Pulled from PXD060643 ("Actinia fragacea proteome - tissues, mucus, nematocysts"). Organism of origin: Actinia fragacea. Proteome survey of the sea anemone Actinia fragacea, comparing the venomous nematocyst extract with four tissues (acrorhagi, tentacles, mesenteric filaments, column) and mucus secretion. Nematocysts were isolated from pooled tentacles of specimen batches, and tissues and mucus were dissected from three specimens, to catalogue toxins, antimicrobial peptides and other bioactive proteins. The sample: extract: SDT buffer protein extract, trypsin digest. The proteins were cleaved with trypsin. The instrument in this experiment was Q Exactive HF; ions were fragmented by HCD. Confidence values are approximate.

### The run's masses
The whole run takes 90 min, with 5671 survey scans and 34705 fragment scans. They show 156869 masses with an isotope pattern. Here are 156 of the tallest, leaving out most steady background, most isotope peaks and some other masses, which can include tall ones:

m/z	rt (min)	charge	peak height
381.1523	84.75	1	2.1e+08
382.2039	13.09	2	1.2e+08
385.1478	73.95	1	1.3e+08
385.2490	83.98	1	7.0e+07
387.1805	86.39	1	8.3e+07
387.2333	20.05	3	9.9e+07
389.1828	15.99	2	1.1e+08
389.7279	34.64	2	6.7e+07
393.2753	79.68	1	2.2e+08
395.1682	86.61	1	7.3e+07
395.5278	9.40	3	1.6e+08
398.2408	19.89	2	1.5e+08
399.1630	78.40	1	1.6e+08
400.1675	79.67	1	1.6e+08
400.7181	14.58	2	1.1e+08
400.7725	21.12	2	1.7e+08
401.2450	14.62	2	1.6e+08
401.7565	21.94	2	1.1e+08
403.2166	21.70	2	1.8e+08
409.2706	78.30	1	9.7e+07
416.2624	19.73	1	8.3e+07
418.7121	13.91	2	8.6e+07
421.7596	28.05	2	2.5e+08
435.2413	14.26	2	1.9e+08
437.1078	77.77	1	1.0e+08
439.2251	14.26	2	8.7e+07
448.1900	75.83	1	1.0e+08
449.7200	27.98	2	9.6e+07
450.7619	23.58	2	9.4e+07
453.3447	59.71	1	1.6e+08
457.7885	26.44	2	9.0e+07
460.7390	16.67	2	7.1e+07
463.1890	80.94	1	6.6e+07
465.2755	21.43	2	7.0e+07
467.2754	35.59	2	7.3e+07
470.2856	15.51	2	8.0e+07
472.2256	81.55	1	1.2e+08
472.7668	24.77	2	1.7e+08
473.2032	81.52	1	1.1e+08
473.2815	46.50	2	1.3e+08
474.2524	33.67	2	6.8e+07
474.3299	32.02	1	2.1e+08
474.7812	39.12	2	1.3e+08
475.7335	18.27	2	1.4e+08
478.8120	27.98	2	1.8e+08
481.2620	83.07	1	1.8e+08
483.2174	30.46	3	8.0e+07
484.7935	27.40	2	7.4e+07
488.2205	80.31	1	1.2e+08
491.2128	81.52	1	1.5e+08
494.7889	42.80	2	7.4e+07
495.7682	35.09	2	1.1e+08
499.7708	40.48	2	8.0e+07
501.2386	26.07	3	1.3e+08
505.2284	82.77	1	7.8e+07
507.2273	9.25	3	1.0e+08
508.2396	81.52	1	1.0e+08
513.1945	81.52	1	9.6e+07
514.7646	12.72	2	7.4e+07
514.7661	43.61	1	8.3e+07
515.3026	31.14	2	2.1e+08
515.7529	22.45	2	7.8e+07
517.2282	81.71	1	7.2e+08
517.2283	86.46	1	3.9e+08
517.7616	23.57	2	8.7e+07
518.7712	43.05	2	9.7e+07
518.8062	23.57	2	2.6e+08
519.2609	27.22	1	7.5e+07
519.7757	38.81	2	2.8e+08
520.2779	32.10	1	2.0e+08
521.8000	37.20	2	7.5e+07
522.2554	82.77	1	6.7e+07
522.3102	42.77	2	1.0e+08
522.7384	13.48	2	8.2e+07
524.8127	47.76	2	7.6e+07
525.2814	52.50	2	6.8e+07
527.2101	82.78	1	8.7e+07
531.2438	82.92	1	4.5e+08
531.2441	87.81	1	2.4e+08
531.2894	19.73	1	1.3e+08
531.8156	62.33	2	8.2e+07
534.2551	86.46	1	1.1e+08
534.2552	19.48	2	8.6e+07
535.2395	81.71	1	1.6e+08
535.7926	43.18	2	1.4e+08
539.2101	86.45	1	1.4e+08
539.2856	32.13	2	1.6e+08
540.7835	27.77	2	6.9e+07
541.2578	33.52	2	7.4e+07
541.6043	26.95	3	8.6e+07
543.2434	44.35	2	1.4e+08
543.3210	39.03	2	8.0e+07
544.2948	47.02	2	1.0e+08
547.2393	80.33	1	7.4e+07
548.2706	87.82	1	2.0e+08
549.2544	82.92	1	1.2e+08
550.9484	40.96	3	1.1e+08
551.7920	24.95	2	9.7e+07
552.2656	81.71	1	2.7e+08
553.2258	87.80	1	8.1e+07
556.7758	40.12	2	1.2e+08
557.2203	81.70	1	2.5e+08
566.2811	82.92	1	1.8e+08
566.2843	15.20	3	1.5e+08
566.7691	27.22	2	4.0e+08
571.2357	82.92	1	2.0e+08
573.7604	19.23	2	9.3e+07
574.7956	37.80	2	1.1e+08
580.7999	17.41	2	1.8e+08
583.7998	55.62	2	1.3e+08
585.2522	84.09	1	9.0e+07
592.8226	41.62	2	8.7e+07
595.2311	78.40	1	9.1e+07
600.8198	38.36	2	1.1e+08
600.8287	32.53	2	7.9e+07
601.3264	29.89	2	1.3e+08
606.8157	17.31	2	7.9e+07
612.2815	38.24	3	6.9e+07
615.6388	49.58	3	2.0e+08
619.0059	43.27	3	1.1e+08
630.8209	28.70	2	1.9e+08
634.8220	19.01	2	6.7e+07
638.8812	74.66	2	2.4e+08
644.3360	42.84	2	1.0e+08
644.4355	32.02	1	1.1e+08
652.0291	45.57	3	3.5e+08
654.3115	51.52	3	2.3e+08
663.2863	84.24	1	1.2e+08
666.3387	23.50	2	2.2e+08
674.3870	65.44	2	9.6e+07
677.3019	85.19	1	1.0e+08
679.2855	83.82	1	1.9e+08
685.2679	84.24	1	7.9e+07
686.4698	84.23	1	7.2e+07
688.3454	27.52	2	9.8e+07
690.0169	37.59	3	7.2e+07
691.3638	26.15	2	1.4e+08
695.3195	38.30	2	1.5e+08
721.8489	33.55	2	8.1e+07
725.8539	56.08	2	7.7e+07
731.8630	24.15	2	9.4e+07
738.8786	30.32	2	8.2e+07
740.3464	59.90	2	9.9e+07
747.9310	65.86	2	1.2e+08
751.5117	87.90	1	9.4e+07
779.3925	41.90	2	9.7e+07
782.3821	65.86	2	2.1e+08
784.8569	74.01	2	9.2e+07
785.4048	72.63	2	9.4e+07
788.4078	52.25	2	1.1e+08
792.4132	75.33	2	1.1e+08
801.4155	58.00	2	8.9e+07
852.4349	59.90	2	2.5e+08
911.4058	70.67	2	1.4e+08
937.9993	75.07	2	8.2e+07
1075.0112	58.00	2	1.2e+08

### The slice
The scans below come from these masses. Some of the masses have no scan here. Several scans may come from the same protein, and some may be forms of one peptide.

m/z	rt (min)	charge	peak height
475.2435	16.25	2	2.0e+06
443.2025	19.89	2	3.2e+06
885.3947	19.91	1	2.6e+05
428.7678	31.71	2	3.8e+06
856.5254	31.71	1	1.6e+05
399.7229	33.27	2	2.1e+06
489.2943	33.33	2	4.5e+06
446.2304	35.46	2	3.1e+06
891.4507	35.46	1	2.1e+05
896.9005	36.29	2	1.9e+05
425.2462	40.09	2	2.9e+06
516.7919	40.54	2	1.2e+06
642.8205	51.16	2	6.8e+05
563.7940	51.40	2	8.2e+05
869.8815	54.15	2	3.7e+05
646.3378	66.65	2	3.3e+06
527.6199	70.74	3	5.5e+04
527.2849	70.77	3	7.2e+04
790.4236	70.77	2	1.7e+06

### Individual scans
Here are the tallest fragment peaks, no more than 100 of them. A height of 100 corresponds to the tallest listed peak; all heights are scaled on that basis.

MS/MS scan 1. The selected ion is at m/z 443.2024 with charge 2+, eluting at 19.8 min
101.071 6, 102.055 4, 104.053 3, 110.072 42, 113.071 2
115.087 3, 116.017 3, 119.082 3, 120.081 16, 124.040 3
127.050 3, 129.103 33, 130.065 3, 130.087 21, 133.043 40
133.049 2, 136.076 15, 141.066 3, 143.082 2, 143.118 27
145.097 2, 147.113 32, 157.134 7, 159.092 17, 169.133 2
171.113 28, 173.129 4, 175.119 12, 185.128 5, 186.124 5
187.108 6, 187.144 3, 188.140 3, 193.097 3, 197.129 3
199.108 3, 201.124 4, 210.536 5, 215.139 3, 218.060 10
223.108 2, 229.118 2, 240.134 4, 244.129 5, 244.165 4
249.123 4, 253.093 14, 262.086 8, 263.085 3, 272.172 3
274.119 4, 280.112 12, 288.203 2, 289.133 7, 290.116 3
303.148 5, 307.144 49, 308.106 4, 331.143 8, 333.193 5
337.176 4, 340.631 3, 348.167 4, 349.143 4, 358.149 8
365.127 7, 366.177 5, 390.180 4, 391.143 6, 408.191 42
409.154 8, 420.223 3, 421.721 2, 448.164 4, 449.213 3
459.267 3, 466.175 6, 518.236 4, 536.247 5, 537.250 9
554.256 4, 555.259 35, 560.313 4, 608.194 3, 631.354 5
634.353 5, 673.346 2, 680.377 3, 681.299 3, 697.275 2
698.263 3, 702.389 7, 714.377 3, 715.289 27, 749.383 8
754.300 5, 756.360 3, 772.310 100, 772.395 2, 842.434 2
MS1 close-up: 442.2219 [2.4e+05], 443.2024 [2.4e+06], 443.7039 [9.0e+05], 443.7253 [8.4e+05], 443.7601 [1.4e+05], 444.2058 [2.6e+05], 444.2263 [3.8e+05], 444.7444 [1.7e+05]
Leading candidate: LGC[+57.0215]FTC[+57.0215]K
Match probability: 0.99
Other possibilities: none in contention
Peaks accounted for: imm F 120.081, y1-H2O 129.103, y1-NH3 130.087, imm C(cam) 133.043, a2 143.118, y1 147.113, b2 171.113, internal GC[+57.0215] 218.060, internal FT 249.123, internal TC[+57.0215] 262.086, internal C[+57.0215]F-CO 280.112, y2-H2O 289.133, y2-NH3 290.116, a3 303.148, y2 307.144, internal C[+57.0215]F 308.106, b3 331.143, y5-H2O++ 349.143, y5++ 358.149, internal GC[+57.0215]F 365.127, y3-H2O 390.180, internal C[+57.0215]FT-H2O 391.143, y3 408.191, internal C[+57.0215]FT 409.154, internal GC[+57.0215]FT 466.175, y4-H2O 537.250, y4 555.259, y5-H2O 697.275, y5-NH3 698.263, y5 715.289, y6-H2O 754.300, y6 772.310

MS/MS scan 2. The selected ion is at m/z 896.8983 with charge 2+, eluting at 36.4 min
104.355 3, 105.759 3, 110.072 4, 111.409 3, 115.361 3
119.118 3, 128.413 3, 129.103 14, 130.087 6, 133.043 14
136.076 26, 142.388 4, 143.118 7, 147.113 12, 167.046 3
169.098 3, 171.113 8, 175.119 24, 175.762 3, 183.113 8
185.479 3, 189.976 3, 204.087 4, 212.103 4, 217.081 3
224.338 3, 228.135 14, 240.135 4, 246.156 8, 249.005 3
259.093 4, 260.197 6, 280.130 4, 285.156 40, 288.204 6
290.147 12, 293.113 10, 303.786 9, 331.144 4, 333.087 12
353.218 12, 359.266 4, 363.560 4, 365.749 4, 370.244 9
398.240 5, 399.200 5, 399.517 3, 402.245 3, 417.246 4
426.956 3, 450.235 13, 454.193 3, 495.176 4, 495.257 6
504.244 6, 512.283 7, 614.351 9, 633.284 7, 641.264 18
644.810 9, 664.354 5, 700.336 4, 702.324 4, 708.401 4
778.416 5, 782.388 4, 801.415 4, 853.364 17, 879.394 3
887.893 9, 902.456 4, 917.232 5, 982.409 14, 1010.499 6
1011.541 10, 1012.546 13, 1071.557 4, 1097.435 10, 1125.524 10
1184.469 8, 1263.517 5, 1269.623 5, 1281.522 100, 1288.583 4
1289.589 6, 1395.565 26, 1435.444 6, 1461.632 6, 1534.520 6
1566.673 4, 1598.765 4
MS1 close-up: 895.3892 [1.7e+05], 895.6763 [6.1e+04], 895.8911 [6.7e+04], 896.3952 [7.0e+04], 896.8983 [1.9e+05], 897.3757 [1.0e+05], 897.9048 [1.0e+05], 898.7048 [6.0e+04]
Leading candidate: LNGLNPSDEGYEEEAR
Match probability: 0.90
Other possibilities: none in contention
Peaks accounted for: imm Y 136.076, internal GL-CO 143.118, internal GL 171.113, y1 175.119, internal NP 212.103, b2 228.135, y2 246.156, internal EE 259.093, b3 285.156, internal YE 293.113, a4 370.244, b4 398.240, internal NGLN 399.200, b5-NH3 495.257, y4 504.244, b5 512.283, y5 633.284, y11++ 641.264, y7 853.364, precursor-H2O++ 887.893, y8 982.409, y9 1097.435, y10 1184.469, y11-H2O 1263.517, y11 1281.522, y12 1395.565

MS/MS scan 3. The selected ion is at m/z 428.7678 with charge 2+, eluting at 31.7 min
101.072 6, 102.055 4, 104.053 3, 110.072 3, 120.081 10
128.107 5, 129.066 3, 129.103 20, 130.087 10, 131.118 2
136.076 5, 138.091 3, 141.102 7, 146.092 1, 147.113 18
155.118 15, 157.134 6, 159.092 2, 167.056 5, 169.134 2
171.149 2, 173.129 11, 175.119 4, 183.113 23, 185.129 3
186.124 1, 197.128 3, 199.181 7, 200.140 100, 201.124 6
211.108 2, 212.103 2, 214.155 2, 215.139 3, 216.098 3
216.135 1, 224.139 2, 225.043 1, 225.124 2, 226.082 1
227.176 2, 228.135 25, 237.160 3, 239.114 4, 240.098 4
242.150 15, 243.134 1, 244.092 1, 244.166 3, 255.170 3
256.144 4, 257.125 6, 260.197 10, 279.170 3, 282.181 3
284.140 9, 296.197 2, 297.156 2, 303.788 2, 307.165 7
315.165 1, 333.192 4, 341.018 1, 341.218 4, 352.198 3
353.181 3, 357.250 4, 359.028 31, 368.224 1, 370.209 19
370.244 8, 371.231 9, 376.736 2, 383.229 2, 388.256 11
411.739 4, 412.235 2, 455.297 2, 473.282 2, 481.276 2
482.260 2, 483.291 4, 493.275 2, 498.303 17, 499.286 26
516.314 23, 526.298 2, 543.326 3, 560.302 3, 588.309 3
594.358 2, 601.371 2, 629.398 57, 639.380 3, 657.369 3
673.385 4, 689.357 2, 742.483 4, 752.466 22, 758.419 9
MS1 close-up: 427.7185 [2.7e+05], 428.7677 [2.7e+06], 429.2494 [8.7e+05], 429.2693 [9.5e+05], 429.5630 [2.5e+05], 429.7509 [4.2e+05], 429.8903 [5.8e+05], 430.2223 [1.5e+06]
Leading candidate: NLIQQLK
Match probability: 0.99
Other possibilities: none in contention
Peaks accounted for: imm Q 101.072, y1-H2O 129.103, y1-NH3 130.087, y1 147.113, internal LI-CO 199.181, a2 200.140, b2-NH3 211.108, internal IQ-CO 214.155, internal LI 227.176, b2 228.135, internal IQ 242.150, internal QQ 257.125, y2 260.197, b3 341.218, internal IQQ 370.209, y3-H2O 370.244, y3-NH3 371.231, y3 388.256, internal LIQQ 483.291, y4-H2O 498.303, y4-NH3 499.286, y4 516.314, y5 629.398, y6 742.483

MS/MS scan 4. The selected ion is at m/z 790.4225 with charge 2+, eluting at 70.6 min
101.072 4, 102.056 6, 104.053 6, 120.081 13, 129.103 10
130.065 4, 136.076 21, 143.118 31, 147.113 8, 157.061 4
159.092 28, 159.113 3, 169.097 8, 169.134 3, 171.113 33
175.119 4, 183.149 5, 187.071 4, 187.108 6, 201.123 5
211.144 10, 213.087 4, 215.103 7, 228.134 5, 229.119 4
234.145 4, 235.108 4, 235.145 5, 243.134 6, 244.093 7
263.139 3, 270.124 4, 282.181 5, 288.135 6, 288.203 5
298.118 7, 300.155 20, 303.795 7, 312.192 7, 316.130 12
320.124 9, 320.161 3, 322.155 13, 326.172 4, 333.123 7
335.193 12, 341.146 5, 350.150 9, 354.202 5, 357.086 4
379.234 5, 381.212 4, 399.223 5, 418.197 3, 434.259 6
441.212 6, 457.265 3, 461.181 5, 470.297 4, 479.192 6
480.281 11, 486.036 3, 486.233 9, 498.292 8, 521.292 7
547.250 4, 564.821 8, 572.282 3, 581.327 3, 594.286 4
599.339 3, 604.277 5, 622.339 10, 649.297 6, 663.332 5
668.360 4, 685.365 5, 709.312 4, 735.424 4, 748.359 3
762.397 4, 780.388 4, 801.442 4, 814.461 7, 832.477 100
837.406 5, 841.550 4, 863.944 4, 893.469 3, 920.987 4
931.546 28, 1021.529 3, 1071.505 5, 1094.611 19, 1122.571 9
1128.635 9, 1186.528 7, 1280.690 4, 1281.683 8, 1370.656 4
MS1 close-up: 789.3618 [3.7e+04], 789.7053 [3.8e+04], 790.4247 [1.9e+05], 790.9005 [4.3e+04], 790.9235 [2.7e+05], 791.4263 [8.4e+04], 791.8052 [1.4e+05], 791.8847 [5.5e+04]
Leading candidate: GLEWYVPLTSVTSK
Match probability: 0.99
Other possibilities: none in contention
Peaks accounted for: imm E 102.056, y1-H2O 129.103, imm Y 136.076, a2 143.118, y1 147.113, imm W 159.092, internal SV-CO 159.113, internal SV-H2O 169.097, b2 171.113, internal PL-CO 183.149, internal SV 187.108, internal VT 201.123, internal PL 211.144, y2 234.145, internal YV-CO 235.145, internal LE 243.134, internal YV 263.139, internal EW-CO 288.135, internal EW-H2O 298.118, b3 300.155, internal PLT 312.192, internal EW 316.130, internal WY-CO 322.155, y3 335.193, internal WY 350.150, internal PLTS 399.223, y4 434.259, internal EWY-H2O 461.181, internal EWY 479.192, b4 486.233, internal PLTSV 498.292, y5 521.292, internal PLTSVT 599.339, y6 622.339, b5 649.297, y7 735.424, b6 748.359, y8-H2O 814.461, y8 832.477, y9 931.546, y10 1094.611, y11 1280.690

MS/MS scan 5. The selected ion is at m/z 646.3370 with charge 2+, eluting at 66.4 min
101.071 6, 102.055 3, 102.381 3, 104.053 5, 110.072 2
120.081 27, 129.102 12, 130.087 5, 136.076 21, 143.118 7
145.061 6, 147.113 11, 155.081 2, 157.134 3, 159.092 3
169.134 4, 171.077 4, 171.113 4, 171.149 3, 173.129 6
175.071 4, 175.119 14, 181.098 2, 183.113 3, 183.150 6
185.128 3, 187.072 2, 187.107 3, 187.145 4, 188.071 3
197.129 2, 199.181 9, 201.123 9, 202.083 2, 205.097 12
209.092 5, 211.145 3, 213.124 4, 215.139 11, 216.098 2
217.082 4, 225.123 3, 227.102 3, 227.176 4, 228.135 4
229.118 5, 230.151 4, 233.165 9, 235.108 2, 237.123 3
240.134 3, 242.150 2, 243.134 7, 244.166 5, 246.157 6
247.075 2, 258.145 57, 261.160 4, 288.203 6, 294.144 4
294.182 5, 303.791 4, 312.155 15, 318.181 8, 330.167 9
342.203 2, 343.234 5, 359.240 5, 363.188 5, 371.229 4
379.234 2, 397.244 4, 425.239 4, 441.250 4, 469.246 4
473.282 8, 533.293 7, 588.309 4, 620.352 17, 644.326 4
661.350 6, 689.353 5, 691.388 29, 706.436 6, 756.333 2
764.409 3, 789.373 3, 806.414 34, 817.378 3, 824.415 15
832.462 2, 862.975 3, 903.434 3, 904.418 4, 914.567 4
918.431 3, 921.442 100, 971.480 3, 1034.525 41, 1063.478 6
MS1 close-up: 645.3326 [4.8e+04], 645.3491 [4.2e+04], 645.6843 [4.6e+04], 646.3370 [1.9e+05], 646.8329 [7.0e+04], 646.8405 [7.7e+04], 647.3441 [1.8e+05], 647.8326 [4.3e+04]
Leading candidate: SGLIDDAFNLAR
Match probability: 0.99
Other possibilities: none in contention
Peaks accounted for: imm F 120.081, internal GL-CO 143.118, b2 145.061, internal LA-CO 157.134, internal GL 171.113, y1 175.119, internal LA 185.128, internal DA 187.072, internal LI-CO 199.181, internal ID-CO 201.123, internal LI 227.176, internal NL 228.135, internal ID 229.118, a3 230.151, b3-H2O 240.134, y2 246.157, b3 258.145, internal LID 342.203, a4 343.234, y3 359.240, b4 371.229, y4 473.282, y5 620.352, y6 691.388, y7 806.414, y8-H2O 903.434, y8-NH3 904.418, y8 921.442, y9 1034.525

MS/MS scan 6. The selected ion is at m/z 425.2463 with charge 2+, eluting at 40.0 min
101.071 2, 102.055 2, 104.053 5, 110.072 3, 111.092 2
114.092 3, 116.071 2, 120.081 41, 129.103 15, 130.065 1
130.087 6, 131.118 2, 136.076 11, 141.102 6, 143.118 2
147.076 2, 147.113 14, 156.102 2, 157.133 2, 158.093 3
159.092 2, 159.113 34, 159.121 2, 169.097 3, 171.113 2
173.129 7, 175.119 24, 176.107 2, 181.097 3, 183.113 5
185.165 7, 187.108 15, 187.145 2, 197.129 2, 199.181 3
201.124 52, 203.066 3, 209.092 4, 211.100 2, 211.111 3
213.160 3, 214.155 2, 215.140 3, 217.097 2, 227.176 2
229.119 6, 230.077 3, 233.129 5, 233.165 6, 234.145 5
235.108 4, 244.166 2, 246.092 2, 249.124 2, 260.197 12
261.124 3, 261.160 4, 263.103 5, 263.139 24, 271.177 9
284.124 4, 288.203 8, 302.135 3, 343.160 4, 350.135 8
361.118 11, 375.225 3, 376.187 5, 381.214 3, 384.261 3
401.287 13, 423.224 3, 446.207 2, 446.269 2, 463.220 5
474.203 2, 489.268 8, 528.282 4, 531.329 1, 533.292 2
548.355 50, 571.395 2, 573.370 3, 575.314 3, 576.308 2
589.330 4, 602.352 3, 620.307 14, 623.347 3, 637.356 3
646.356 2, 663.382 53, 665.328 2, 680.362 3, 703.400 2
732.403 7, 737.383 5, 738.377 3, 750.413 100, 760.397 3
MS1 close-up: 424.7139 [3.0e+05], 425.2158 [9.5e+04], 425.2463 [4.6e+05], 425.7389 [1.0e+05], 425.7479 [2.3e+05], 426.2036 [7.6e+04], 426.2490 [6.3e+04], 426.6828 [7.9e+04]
Leading candidate: VSDFLIR
Match probability: 0.95
Other possibilities: none in contention
Peaks accounted for: imm F 120.081, y1-NH3 158.093, a2 159.113, b2-H2O 169.097, y1 175.119, b2 187.108, internal LI-CO 199.181, internal SD 203.066, internal LI 227.176, internal FL-CO 233.165, internal DF-CO 235.108, internal FL 261.160, internal DF 263.103, y2-NH3 271.177, b3-H2O 284.124, y2 288.203, b3 302.135, internal SDF 350.135, internal DFL 376.187, y3-NH3 384.261, y3 401.287, internal SDFL 463.220, internal DFLI 489.268, y4-NH3 531.329, y4 548.355, y5-NH3 646.356, y5 663.382, y6-H2O 732.403, y6 750.413

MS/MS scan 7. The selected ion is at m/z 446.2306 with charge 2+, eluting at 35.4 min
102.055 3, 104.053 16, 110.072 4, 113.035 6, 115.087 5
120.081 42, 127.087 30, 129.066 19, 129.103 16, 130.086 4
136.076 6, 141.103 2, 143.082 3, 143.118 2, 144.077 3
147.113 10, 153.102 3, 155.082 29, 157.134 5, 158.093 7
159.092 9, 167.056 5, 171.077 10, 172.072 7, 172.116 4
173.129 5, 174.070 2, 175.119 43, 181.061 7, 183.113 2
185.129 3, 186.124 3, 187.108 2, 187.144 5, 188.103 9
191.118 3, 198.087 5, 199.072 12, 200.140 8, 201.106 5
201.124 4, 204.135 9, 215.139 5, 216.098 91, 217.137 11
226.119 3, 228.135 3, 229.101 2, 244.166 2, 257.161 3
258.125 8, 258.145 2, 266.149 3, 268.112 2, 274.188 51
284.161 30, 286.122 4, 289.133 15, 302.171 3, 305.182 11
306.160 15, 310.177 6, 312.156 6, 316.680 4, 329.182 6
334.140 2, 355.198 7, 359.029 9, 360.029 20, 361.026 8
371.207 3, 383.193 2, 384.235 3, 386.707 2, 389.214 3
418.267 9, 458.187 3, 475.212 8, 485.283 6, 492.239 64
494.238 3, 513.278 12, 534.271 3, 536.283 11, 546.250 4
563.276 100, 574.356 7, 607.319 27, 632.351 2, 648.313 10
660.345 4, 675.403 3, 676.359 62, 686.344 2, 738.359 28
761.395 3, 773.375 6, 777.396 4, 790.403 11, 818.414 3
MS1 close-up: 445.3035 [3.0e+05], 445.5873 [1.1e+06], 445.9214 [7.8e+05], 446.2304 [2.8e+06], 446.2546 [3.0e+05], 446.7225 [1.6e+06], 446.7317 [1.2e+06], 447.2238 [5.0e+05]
Leading candidate: TNIAWMR
Match probability: 0.99
Other possibilities: none in contention
Peaks accounted for: imm M 104.053, internal IA-CO 157.134, y1-NH3 158.093, imm W 159.092, y1 175.119, internal IA 185.129, a2 188.103, b2-H2O 198.087, b2-NH3 199.072, internal NI-CO 200.140, b2 216.098, internal NI 228.135, internal AW 258.125, y2-NH3 289.133, y2 306.160, b3-NH3 312.156, b3 329.182, internal IAW 371.207, b4-NH3 383.193, y3-NH3 475.212, y3 492.239, y4-NH3 546.250, y4 563.276, y5 676.359, y6-NH3 773.375, y6 790.403

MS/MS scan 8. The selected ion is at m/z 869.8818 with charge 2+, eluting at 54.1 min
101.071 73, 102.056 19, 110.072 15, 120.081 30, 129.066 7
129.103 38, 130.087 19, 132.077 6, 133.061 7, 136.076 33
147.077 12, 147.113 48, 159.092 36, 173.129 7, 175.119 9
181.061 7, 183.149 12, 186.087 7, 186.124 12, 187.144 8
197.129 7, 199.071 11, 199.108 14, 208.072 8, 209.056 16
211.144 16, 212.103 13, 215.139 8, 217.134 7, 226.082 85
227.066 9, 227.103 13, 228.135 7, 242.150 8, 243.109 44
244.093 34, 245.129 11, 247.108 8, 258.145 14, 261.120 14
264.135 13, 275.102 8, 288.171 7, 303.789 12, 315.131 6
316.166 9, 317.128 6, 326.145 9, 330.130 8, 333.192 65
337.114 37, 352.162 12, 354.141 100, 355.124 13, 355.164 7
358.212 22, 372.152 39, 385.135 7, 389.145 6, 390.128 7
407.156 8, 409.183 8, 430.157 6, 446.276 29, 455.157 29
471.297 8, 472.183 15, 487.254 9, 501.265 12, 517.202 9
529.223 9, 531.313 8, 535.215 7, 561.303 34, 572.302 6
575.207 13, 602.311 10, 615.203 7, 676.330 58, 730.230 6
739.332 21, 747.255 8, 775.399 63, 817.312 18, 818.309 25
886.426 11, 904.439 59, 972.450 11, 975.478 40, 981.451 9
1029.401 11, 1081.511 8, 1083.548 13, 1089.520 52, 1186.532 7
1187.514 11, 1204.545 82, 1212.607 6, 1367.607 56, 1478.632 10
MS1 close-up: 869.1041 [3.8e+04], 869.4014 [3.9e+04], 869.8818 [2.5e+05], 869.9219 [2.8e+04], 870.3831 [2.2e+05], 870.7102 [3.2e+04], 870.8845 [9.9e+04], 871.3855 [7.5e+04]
Leading candidate: ENQYDNAEVDDLWK
Match probability: 0.99
Other possibilities: none in contention
Peaks accounted for: imm Q 101.071, a1 102.056, y1-H2O 129.103, y1-NH3 130.087, imm Y 136.076, y1 147.113, imm W 159.092, internal NA 186.087, b2-H2O 226.082, b2-NH3 227.066, internal NQ 243.109, b2 244.093, internal NAE 315.131, y2-NH3 316.166, internal VDD 330.130, y2 333.192, b3-H2O 354.141, b3-NH3 355.124, b3 372.152, internal QYD 407.156, internal DNAE 430.157, y3 446.276, b4-H2O 517.202, b4 535.215, y4 561.303, y5 676.330, y12-H2O++ 739.332, b6-NH3 747.255, y6 775.399, b7-H2O 817.312, y7-H2O 886.426, y7 904.439, y8 975.478, y9 1089.520, y10-H2O 1186.532, y10-NH3 1187.514, y10 1204.545, y11 1367.607, y12-NH3 1478.632

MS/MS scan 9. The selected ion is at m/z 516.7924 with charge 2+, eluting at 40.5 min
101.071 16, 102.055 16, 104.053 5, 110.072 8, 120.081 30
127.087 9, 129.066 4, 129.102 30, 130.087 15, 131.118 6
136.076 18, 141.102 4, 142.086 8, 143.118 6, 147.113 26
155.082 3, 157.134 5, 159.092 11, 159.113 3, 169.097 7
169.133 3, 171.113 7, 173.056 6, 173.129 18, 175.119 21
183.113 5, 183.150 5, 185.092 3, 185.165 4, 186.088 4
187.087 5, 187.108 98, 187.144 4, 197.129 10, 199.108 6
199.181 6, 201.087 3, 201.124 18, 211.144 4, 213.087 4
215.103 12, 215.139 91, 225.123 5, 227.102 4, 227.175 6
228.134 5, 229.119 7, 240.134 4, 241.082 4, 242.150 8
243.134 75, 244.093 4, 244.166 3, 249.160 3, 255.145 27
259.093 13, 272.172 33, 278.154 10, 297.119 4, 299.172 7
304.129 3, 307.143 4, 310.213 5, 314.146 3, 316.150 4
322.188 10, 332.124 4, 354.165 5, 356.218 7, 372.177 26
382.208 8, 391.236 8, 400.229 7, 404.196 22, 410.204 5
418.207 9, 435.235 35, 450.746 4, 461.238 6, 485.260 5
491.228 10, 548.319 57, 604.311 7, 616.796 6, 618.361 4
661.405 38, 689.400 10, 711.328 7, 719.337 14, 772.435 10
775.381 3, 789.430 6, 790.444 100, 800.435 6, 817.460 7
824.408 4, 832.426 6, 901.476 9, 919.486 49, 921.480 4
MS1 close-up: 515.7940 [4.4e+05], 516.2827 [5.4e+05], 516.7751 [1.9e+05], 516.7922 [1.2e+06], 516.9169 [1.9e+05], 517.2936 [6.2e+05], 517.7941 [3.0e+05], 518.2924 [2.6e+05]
Leading candidate: EIEIKC[+57.0215]IK
Match probability: 0.85
Other possibilities: none in contention
Peaks accounted for: a1 102.055, y1-H2O 129.102, y1-NH3 130.087, y1 147.113, a2 215.139, b2-H2O 225.123, b2 243.134, b3-H2O 354.165, internal IEI 356.218, b3 372.177, b4 485.260, y4 548.319, y5 661.405, y6-H2O 772.435, y6 790.444

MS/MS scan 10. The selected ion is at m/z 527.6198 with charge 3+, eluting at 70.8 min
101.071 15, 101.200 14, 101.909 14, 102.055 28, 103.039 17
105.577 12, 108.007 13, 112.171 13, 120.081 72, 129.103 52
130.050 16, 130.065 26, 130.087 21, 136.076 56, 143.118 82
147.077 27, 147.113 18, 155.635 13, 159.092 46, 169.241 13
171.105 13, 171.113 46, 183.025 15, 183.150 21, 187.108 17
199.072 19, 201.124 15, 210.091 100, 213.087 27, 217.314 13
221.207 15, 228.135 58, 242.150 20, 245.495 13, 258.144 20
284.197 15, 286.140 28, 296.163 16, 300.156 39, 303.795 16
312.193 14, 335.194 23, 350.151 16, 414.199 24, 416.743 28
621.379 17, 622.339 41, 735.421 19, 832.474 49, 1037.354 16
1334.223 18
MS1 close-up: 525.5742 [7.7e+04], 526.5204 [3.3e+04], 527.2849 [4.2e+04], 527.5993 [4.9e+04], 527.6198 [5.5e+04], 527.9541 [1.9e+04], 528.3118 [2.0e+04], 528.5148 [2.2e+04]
Leading candidate: GLEWYVPLTSVTSK selected as M+1
Match probability: 0.99
Other possibilities: none in contention
Peaks accounted for: imm E 102.055, y1-H2O 129.103, y1-NH3 130.087, imm Y 136.076, a2 143.118, y1 147.113, y3-H2O++ 159.092, b2 171.113, b3 300.156, internal PLT 312.193, y3 335.194, y8++ 416.743, y6 622.339, y7 735.421, y8 832.474

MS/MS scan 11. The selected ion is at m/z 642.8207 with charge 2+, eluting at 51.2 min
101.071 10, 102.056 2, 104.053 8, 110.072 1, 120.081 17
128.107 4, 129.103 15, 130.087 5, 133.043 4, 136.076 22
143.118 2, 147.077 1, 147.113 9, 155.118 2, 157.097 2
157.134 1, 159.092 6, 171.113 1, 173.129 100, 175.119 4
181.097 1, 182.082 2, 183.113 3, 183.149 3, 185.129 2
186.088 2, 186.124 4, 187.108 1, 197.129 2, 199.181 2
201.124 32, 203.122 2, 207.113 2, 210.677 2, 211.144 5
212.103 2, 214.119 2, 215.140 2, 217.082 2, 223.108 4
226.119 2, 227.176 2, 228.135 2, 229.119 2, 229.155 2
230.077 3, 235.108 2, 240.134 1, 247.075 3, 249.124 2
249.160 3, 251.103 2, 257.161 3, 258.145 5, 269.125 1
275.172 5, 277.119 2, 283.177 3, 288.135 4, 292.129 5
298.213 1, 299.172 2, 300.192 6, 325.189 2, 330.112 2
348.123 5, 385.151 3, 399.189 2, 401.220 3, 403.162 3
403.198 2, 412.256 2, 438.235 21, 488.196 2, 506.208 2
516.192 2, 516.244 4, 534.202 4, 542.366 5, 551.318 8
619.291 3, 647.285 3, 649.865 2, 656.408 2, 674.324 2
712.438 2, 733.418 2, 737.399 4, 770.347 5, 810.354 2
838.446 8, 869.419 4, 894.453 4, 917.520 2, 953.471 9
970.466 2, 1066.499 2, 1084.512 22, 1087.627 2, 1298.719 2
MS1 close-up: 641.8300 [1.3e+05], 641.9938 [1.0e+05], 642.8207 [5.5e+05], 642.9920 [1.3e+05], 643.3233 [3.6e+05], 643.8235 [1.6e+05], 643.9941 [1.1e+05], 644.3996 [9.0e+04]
Leading candidate: TVMDTWIYQK
Match probability: 0.99
Other possibilities: none in contention
Peaks accounted for: imm Q 101.071, imm M 104.053, y1-H2O 129.103, y1-NH3 130.087, imm Y 136.076, y1 147.113, imm W 159.092, a2 173.129, b2-H2O 183.113, b2 201.124, internal DT 217.082, internal MD 247.075, y2-H2O 257.161, y2-NH3 258.145, y2 275.172, internal TW 288.135, internal YQ 292.129, internal MDT-H2O 330.112, internal MDT 348.123, internal DTW-H2O 385.151, internal TWI 401.220, internal DTW 403.162, y3 438.235, internal DTWI 516.244, internal MDTW 534.202, y4 551.318, y5 737.399, y6 838.446, y7 953.471, y8-H2O 1066.499, y8 1084.512

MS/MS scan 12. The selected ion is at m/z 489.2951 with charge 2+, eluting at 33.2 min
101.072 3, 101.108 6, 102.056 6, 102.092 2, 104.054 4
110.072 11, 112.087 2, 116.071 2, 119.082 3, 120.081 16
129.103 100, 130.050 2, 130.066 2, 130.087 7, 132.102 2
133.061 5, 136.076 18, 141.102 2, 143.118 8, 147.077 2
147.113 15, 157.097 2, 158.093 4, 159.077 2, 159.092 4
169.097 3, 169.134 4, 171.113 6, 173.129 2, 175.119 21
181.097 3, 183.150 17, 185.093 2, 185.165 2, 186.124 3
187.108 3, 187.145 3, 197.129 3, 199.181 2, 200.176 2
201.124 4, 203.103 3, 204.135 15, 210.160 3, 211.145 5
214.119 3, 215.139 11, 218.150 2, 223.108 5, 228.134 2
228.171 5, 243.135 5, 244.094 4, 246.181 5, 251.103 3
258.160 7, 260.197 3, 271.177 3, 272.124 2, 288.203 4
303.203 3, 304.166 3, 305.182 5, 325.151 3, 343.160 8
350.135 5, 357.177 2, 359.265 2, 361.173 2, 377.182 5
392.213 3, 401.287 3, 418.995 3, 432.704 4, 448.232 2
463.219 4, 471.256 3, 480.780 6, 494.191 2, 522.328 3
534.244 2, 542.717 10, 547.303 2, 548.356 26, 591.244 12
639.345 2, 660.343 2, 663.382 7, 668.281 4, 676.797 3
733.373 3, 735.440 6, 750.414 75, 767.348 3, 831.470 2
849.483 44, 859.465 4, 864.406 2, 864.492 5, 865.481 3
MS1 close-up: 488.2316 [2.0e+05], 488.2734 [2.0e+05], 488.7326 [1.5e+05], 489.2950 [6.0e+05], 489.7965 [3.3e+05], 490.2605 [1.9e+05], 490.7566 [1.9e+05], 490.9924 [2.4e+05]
Against scan 6, the neutral mass is about 128.10 Da heavier. Recurring here: scan 6's y1, y2, y3, y4, y5 and y6.
Leading candidate: KVSDFLIR
Match probability: 0.99
Other possibilities: none in contention
Peaks accounted for: a1 101.108, imm R-NH3 112.087, imm F 120.081, y1-NH3 158.093, y1 175.119, a2 200.176, b2-H2O 210.160, b2-NH3 211.145, b2 228.171, y2-NH3 271.177, y2 288.203, internal SDF 350.135, y3 401.287, internal SDFL 463.219, precursor-NH3++ 480.780, y4 548.356, y5 663.382, y6 750.414, y7-H2O 831.470, y7 849.483

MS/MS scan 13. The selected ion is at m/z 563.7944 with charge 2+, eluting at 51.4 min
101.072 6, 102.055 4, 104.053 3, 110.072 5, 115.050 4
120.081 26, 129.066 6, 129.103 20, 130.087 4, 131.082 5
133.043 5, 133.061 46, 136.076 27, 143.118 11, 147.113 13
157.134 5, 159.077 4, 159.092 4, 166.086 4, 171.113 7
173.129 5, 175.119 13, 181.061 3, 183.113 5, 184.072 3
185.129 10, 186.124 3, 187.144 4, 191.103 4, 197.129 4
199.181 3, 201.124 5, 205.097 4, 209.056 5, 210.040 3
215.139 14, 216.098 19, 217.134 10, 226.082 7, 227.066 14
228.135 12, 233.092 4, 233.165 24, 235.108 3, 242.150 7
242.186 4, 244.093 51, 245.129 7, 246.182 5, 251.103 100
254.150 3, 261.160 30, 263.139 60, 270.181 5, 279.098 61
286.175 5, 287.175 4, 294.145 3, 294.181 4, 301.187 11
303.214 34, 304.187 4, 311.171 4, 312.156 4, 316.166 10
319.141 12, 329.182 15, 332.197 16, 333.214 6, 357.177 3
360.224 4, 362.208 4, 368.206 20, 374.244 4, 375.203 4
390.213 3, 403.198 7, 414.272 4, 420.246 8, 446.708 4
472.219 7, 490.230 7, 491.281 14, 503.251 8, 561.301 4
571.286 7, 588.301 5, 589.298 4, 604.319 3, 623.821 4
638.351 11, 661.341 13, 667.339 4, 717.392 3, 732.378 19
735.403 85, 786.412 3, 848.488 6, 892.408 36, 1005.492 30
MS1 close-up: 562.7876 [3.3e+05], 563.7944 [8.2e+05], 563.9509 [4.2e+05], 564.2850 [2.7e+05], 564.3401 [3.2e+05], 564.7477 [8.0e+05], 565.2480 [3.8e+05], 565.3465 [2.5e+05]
Leading candidate: DYIPFASSVK
Match probability: 0.99
Other possibilities: none in contention
Peaks accounted for: imm F 120.081, y1-H2O 129.103, y1-NH3 130.087, imm Y 136.076, y1 147.113, y2 246.182, a2 251.103, b2 279.098, internal PFA 316.166, y3 333.214, y7++ 368.206, internal PFAS 403.198, y4 420.246, internal PFASS 490.230, y5 491.281, internal PFASSV 589.298, y6 638.351, y7-H2O 717.392, y7 735.403, y8 848.488

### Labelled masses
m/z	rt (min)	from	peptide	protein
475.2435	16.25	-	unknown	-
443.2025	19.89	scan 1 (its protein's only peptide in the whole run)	LGC[+57.0215]FTC[+57.0215]K	Cysteine and glycine-rich protein 2-like (A0A6P8HDN9) (rests on one peptide)
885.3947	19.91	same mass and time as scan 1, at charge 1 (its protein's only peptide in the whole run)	LGC[+57.0215]FTC[+57.0215]K	Cysteine and glycine-rich protein 2-like (A0A6P8HDN9) (rests on one peptide)
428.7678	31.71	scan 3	NLIQQLK	Uncharacterized protein LOC116297746 (A0A6P8I265)
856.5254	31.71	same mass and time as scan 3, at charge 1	NLIQQLK	Uncharacterized protein LOC116297746 (A0A6P8I265)
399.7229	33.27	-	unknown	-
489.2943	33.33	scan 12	KVSDFLIR	Uncharacterized protein LOC116297746 (A0A6P8I265)
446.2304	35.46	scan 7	TNIAWMR	Uncharacterized protein LOC116297746 (A0A6P8I265)
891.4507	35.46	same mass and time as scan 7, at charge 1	TNIAWMR	Uncharacterized protein LOC116297746 (A0A6P8I265)
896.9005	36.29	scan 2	LNGLNPSDEGYEEEAR	Uncharacterized protein LOC116297746 (A0A6P8I265)
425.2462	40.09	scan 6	VSDFLIR	Uncharacterized protein LOC116297746 (A0A6P8I265)
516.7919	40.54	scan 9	EIEIKC[+57.0215]IK	Uncharacterized protein LOC116297746 (A0A6P8I265)
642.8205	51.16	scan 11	TVMDTWIYQK	Uncharacterized protein LOC116297746 (A0A6P8I265)
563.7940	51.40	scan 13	DYIPFASSVK	Uncharacterized protein LOC116297746 (A0A6P8I265)
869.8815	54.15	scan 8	ENQYDNAEVDDLWK	Uncharacterized protein LOC116297746 (A0A6P8I265)
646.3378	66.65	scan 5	SGLIDDAFNLAR	Uncharacterized protein LOC116297746 (A0A6P8I265)
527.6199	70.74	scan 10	GLEWYVPLTSVTSK selected as M+1	Uncharacterized protein LOC116297746 (A0A6P8I265)
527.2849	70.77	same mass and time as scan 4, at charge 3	GLEWYVPLTSVTSK	Uncharacterized protein LOC116297746 (A0A6P8I265)
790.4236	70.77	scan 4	GLEWYVPLTSVTSK	Uncharacterized protein LOC116297746 (A0A6P8I265)

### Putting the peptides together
- Scans 2, 3, 4, 5, 6, 7, 8, 9, 10, 11, 12 and 13: 11 peptides of Uncharacterized protein LOC116297746 (LOC116297746, A0A6P8I265, Actinia tenebrosa). These scans cover residues 55-62, 440-453, 466-475, 500-529, 576-582, 594-605, 626-635, 873-879 and 884-891 of its 1896 residues.